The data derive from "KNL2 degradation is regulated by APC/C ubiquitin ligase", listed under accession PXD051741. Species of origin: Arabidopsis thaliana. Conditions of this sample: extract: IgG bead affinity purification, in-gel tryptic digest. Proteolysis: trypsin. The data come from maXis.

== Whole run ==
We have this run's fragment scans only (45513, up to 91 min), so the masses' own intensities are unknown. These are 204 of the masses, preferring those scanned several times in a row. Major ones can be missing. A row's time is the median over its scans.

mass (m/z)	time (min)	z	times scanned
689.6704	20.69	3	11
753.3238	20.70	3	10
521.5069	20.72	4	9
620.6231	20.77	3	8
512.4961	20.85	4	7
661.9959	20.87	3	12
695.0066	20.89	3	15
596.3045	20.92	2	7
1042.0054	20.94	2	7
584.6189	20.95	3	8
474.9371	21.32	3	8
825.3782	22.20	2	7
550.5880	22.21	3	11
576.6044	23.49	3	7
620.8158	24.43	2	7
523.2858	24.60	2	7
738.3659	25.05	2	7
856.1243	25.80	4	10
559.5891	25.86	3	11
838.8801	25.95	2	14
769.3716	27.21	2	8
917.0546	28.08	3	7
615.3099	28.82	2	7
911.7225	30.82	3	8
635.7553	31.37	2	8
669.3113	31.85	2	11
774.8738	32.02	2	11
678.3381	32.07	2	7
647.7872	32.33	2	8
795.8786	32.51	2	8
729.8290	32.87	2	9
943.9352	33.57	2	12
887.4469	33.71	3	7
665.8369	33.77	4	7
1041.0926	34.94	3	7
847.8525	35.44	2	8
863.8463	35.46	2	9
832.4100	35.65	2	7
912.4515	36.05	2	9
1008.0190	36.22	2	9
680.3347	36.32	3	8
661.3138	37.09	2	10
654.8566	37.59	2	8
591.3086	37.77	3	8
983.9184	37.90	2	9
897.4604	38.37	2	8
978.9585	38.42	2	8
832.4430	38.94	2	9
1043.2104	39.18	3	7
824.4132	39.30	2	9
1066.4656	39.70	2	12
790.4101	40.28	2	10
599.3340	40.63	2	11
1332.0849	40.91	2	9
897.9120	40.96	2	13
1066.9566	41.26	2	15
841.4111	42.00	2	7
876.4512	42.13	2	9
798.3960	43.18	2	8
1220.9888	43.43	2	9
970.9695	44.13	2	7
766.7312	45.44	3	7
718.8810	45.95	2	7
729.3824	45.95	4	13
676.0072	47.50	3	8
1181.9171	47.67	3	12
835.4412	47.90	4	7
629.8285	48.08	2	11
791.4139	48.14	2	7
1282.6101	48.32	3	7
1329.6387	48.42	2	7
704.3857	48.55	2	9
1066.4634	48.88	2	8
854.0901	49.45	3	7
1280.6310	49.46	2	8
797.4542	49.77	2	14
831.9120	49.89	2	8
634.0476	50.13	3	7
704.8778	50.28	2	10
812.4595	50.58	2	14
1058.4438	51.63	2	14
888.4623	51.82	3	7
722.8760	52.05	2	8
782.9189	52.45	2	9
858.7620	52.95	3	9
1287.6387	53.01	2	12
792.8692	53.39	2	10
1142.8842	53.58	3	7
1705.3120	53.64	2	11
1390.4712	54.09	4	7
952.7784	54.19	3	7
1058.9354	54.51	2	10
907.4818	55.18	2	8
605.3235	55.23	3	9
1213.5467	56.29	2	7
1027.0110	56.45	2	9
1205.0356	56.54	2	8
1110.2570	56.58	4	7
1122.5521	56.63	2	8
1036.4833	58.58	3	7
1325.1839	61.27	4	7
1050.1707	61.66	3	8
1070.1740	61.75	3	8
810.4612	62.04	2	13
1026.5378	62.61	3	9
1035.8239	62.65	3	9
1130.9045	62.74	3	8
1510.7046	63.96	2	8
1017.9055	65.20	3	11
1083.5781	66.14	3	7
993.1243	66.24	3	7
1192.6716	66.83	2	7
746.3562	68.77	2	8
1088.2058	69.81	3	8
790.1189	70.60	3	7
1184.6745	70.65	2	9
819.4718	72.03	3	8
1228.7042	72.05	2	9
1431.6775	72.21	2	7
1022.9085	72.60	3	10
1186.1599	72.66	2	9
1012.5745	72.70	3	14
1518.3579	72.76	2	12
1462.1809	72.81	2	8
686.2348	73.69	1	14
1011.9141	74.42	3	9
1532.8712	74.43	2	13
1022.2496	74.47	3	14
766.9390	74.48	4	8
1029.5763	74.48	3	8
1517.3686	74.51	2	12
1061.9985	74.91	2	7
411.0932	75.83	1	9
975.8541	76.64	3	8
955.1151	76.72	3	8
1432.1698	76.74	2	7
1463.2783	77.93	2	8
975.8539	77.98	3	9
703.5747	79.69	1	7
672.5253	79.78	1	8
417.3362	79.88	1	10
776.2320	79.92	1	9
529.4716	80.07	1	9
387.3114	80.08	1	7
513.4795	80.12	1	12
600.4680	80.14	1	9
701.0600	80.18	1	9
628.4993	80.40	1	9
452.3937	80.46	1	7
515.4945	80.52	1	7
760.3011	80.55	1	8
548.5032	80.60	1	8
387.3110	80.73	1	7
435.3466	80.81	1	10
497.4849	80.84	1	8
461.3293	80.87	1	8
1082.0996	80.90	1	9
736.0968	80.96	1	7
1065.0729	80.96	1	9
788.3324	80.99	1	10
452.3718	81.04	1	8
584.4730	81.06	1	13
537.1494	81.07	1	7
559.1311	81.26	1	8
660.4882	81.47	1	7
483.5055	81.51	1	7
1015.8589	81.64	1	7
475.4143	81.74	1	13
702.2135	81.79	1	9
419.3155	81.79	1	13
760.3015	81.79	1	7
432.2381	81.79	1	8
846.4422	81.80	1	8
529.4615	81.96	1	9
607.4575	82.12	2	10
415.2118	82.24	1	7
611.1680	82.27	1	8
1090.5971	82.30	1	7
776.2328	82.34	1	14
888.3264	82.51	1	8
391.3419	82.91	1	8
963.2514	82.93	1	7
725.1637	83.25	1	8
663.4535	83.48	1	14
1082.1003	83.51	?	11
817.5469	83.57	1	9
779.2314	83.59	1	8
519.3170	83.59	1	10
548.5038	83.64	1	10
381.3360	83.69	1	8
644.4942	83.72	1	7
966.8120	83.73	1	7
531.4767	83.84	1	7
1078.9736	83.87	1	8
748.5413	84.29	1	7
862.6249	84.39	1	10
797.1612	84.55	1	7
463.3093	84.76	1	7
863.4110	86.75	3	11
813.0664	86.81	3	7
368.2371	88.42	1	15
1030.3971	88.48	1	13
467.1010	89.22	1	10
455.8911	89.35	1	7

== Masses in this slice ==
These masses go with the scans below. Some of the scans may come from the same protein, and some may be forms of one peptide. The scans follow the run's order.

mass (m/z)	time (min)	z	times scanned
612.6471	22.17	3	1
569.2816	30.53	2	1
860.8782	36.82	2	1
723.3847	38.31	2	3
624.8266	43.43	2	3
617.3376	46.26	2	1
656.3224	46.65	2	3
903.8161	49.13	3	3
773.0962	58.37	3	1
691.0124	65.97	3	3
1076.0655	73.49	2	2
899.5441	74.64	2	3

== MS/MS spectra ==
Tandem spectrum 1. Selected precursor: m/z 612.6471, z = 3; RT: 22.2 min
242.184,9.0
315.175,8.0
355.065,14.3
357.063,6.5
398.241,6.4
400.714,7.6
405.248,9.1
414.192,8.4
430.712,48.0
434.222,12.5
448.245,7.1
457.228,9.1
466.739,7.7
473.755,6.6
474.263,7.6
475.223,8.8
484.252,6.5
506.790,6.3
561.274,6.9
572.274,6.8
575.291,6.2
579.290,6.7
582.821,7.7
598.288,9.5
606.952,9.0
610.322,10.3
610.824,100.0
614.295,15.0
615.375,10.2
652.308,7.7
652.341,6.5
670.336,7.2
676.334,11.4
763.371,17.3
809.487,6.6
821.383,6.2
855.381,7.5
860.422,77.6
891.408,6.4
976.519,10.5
Peak assignments: 575.291 y5, 676.334 y6 +T, 763.371 y7 +S, 860.422 y8 +P, 430.712 y8 2+, 242.184 b2 +LK, 405.248 b3 +Y, 976.519 b9, 315.175 y3-H2O, 457.228 y9-H2O 2+, 400.714 b7-H2O 2+
ID: LKYPSTQSAPSTQNSAR
Reliability: strong

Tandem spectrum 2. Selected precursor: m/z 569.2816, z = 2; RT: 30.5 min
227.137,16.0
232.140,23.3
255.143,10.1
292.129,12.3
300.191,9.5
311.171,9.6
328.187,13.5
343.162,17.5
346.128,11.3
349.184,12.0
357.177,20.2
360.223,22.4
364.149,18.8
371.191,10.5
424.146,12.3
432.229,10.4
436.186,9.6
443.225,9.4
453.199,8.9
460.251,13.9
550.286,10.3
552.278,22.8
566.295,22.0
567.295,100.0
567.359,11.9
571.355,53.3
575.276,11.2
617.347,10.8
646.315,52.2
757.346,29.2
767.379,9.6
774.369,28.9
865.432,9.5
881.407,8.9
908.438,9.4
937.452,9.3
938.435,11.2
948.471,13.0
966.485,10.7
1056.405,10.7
Peak assignments: 232.140 y2 +GR, 460.251 y4 +ID, 575.276 y5 +D, 646.315 y6 +A, 774.369 y7 +Q, 443.225 y4-NH3, 757.346 y7-NH3
ID: SLYQADIDGR
Reliability: very strong

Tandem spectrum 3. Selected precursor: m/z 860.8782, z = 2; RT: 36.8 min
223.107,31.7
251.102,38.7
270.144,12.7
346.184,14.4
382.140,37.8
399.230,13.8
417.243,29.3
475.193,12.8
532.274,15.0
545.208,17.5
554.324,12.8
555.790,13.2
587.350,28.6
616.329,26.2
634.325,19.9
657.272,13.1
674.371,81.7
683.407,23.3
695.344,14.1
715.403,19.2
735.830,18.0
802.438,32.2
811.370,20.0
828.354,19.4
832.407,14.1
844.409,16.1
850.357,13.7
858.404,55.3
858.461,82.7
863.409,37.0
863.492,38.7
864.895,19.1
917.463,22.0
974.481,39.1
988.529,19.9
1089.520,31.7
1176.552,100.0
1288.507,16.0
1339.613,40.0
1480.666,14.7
Peak assignments: 417.243 y3 +LER, 587.350 y5 +GI, 715.403 y6 +Q, 802.438 y7 +S, 917.463 y8 +D, 974.481 y9 +G, 1089.520 y10 +D, 1176.552 y11 +S, 1339.613 y12 +Y, 735.830 y13 2+ +M, 251.102 b2 +SY, 382.140 b3 +M, 545.208 b4 +Y, 399.230 y3-H2O, 223.107 a2
ID: SYMYSDGDSQGILER
Reliability: very strong

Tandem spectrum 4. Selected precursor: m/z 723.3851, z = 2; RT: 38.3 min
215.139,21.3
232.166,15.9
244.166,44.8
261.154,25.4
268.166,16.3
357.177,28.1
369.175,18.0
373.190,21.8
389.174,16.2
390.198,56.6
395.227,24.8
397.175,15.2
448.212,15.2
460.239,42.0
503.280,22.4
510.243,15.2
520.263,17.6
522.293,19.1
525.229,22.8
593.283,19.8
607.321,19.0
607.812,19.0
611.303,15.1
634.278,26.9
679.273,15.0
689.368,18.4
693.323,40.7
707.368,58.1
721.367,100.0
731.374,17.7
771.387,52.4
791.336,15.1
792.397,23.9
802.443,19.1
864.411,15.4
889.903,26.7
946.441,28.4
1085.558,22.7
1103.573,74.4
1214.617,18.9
Peak assignments: 693.323 y6, 792.397 y7 +V, 1103.573 y10 +PTI, 215.139 b2 +TL, 1085.558 y10-H2O, 1214.617 y11-NH3, 607.321 y11-H2O 2+, 607.812 y11-NH3 2+
ID: TLQPTIVSASWDK
Reliability: strong

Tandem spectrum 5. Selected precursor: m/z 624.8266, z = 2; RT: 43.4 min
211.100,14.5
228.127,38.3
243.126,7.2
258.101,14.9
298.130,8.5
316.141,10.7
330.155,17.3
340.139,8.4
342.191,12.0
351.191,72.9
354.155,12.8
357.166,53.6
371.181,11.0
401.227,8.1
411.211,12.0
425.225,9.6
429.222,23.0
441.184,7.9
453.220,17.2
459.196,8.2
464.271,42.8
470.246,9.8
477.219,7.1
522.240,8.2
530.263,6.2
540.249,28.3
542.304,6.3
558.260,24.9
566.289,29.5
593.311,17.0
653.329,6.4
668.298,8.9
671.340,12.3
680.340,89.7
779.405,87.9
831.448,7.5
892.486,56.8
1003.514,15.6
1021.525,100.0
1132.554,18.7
Peak assignments: 470.246 y4, 779.405 b6, 1003.514 b8 +HS, 453.220 y4-NH3
ID: LKNM(+15.99)LYHSAR
Reliability: very weak

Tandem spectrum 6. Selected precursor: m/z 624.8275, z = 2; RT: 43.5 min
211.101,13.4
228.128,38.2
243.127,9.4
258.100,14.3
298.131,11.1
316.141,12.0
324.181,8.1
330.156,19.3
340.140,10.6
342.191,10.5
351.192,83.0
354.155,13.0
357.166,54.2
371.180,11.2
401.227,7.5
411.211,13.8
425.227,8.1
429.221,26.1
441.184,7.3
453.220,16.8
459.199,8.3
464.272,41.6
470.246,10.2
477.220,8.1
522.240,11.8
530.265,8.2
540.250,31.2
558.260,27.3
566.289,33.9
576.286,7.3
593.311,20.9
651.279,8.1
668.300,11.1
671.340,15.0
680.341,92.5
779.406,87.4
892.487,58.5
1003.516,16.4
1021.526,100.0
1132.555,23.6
Peak assignments: 470.246 y4, 779.406 b6, 1003.516 b8 +HS, 453.220 y4-NH3
ID: LKNM(+15.99)LYHSAR
Reliability: weak

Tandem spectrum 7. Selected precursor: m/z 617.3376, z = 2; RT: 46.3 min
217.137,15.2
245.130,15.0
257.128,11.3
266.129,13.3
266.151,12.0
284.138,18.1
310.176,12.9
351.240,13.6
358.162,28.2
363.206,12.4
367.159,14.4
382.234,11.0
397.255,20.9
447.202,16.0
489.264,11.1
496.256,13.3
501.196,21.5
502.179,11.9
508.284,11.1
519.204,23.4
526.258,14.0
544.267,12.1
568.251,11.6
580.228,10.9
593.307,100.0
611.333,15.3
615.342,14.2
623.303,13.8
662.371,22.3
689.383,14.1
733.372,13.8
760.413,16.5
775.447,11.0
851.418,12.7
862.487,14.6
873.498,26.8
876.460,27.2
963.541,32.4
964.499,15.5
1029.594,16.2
Peak assignments: 310.176 y2 +YK, 496.256 y3 +W, 593.307 y4 +P, 876.460 y7 +PSV, 245.130 b2 +MI, 217.137 a2, 447.202 internal PWY
ID: MILPSVPWYK
Reliability: very strong

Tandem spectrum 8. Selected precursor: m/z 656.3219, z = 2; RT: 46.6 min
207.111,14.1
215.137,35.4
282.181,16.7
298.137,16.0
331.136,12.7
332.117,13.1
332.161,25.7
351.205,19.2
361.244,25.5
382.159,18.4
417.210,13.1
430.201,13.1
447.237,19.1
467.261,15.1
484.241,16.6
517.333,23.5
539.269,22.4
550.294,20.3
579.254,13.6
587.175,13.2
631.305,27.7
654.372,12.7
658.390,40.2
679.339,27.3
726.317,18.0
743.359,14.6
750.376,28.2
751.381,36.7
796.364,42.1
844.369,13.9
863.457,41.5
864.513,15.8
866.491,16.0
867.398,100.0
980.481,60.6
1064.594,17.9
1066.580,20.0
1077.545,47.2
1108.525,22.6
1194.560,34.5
Peak assignments: 447.237 y3 +WNK, 796.364 y6 +SDF, 867.398 y7 +A, 980.481 y8 +L, 1077.545 y9 +P, 539.269 y9 2+, 332.161 b3 +SFP, 430.201 y3-NH3, 207.111 a2, 282.181 internal PLA, 484.241 internal PLASD
ID: SFPLASDFWNK
Reliability: very strong

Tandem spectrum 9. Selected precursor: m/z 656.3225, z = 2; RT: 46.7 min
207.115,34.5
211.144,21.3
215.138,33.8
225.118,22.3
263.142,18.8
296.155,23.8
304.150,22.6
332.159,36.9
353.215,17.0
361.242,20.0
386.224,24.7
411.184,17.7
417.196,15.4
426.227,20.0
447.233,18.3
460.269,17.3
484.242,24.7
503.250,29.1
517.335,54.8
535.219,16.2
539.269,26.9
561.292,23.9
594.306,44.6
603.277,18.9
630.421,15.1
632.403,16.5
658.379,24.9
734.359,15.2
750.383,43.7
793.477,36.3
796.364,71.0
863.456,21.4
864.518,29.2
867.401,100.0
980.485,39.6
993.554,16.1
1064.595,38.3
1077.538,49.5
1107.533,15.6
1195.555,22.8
Same precursor as scan 8 and at about the same time. Recurring here: that scan's b3, y3, y6, y7, y8, y9 and y9 2+.
Peak assignments: 447.233 y3 +WNK, 594.306 y4 +F, 796.364 y6 +SD, 867.401 y7 +A, 980.485 y8 +L, 1077.538 y9 +P, 539.269 y9 2+, 332.159 b3 +SFP, 207.115 a2, 484.242 internal PLASD
ID: SFPLASDFWNK
Reliability: very strong

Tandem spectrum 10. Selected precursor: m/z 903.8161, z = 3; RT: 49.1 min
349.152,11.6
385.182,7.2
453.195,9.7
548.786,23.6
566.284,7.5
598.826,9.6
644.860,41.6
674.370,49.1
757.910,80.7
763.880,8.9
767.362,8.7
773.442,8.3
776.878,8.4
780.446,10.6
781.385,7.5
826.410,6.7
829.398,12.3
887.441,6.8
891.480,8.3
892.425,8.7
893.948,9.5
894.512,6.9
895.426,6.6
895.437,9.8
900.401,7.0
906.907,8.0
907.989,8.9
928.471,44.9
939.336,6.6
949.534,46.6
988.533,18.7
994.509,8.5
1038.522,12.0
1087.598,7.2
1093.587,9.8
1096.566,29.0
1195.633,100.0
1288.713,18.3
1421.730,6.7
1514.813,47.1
Peak assignments: 949.534 y9, 1288.713 y12 +PEI, 644.860 y12 2+, 1514.813 y14 +PE, 757.910 y14 2+, 891.480 y17 2+ +PAV, 829.398 b7, 928.471 b8 +V, 1096.566 b10 +PA, 548.786 b10 2+, 1195.633 b11 +V, 1421.730 b13 +PE, 453.195 internal PEPE, 566.284 internal PEPEI
ID: RIETVDDVPAVPEPEIPGTSILSFK
Reliability: strong

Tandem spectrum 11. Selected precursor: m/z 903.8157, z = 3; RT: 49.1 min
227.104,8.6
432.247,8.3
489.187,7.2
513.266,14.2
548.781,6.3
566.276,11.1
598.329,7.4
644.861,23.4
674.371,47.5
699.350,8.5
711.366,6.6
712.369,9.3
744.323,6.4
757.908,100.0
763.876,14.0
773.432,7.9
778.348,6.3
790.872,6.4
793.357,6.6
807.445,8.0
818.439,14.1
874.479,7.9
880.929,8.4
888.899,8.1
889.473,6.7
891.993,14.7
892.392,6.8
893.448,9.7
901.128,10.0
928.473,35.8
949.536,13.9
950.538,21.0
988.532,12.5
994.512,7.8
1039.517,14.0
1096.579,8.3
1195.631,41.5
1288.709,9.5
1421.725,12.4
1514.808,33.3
The same precursor as scan 10 and at about the same time. Recurring here: that scan's b10 2+, b11, b13, y9, y12, y12 2+, y14 and y14 2+.
Peak assignments: 949.536 y9, 1288.709 y12 +PEI, 644.861 y12 2+, 1514.808 y14 +PE, 757.908 y14 2+, 807.445 y15 2+ +V, 928.473 b8, 513.266 b9 2+ +P, 548.781 b10 2+ +A, 1195.631 b11 +V, 1421.725 b13 +PE, 711.366 b13 2+, 227.104 internal PE
ID: RIETVDDVPAVPEPEIPGTSILSFK
Reliability: strong

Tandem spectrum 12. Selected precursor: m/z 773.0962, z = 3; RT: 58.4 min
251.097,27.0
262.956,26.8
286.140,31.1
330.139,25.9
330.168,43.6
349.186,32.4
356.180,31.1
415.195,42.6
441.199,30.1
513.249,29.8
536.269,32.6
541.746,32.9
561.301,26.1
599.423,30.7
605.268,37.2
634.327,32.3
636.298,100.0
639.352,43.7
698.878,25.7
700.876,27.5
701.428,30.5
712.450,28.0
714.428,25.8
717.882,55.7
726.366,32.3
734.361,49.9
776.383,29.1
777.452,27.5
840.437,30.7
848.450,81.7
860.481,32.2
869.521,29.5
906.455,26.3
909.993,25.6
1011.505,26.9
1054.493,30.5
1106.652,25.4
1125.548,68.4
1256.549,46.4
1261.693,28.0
Peak assignments: 636.298 y7, 848.450 y9 +LV, 1011.505 y10 +Y, 1125.548 y11 +N, 869.521 b10, 639.352 b8-H2O
ID: VGSAAASLVLLPLNYLVSNSGGSK
Reliability: weak

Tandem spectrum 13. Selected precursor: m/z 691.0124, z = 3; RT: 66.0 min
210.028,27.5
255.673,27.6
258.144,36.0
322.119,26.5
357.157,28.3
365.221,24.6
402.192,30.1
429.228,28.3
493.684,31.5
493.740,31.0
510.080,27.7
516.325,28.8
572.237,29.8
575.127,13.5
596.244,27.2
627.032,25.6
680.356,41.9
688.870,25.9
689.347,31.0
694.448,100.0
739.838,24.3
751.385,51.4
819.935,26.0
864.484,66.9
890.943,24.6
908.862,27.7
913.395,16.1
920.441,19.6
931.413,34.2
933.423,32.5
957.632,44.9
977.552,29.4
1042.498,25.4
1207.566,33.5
Peak assignments: 680.356 y6, 751.385 y7 +A, 864.484 y8 +I, 977.552 y9 +L, 931.413 b10, 1207.566 b12 +YL, 258.144 y2-H2O, 913.395 b10-H2O
ID: TGGDDVSVAEYLIATFVGEK
Reliability: strong

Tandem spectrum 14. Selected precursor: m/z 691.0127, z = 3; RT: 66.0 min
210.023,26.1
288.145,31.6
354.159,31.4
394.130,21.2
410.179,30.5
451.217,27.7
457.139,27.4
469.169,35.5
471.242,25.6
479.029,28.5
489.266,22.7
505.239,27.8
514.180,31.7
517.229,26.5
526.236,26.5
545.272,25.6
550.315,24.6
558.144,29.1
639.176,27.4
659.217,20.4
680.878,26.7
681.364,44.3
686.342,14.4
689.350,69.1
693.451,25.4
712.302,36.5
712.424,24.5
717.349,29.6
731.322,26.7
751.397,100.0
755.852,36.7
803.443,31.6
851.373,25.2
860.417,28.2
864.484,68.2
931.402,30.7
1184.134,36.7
Same precursor as scan 13 and at about the same time. Recurring here: that scan's b10, y7 and y8.
Peak assignments: 751.397 y7, 864.484 y8 +I, 731.322 b8, 931.402 b10 +AE
ID: TGGDDVSVAEYLIATFVGEK
Reliability: weak

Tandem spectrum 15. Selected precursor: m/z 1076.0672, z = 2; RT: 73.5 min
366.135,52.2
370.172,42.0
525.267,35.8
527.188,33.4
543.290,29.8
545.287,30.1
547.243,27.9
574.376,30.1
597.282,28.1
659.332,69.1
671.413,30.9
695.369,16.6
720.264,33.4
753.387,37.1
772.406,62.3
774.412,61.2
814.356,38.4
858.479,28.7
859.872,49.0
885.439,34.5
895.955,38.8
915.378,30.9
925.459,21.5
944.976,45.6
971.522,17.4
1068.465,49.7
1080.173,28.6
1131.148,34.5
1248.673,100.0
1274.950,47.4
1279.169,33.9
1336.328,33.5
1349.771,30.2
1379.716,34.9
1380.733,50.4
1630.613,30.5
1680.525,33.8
Peak assignments: 695.369 y6, 925.459 y8 +ET, 1248.673 y11 +PIL, 1379.716 y12 +M, 772.406 b7, 885.439 b8-H2O
ID: TDLDTLLMPILETLYNASK
Reliability: strong

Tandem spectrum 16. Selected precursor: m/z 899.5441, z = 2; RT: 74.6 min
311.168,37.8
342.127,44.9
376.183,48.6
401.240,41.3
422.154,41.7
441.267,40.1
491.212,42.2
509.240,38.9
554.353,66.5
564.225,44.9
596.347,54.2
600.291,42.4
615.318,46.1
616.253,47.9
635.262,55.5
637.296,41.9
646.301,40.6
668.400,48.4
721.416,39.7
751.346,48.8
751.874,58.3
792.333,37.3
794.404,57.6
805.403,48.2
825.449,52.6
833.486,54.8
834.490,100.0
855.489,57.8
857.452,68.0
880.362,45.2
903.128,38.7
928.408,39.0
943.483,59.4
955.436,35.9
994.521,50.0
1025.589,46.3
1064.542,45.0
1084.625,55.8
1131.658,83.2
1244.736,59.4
Peak assignments: 833.486 y7, 1131.658 y10 +NAI, 1244.736 y11 +L, 441.267 b4, 554.353 b5 +I, 834.490 y15-NH3 2+
ID: LVLDILNAILTYALPR
Reliability: strong

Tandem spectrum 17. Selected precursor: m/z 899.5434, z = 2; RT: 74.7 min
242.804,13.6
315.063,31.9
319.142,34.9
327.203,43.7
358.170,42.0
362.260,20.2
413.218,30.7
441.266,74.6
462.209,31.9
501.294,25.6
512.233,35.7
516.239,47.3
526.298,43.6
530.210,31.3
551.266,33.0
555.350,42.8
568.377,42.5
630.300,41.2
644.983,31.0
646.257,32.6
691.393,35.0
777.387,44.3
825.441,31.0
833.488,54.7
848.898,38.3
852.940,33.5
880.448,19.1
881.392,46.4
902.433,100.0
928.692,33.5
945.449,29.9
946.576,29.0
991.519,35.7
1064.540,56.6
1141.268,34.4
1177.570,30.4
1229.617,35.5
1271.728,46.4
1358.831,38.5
Peak assignments: 833.488 y7, 946.576 y8 +I, 441.266 b4
ID: LVLDILNAILTYALPR
Reliability: weak

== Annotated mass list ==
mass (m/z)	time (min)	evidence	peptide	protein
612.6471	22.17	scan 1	LKYPSTQSAPSTQNSAR	Uncharacterized protein (A0A178UZ92)
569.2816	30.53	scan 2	SLYQADIDGR	T23E23.10 (Q9LRA0)
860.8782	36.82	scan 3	SYMYSDGDSQGILER	F20D22.3
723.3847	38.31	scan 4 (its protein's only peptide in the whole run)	TLQPTIVSASWDK	RACK1A (rests on one peptide)
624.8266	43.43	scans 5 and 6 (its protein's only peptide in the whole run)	LKNM(+15.99)LYHSAR (uncertain)	AIP1-2, if the peptide is right (rests on one peptide)
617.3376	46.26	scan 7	MILPSVPWYK	F20D22.3
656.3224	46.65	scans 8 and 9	SFPLASDFWNK	F20D22.3
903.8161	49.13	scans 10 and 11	RIETVDDVPAVPEPEIPGTSILSFK	T23E23.10 (Q9LRA0)
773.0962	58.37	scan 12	VGSAAASLVLLPLNYLVSNSGGSK (uncertain)	F20D22.3, if the peptide is right
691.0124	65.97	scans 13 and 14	TGGDDVSVAEYLIATFVGEK	F20D22.3
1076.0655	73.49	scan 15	TDLDTLLMPILETLYNASK	F20D22.3
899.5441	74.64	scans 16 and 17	LVLDILNAILTYALPR	F20D22.3

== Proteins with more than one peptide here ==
- Scans 2, 10 and 11: 2 peptides of T23E23.10 (Q9LRA0). These scans cover residues 461-495 of its 762 residues.
- Scans 3, 7, 8, 9, 13, 15 and 16: 6 peptides of Dymeclin (F20D22.3, O64487). These scans cover residues 11-41, 284-298, 468-486, 516-525 and 637-652 of its 814 residues. Scans 12, 14 and 17 may belong here too.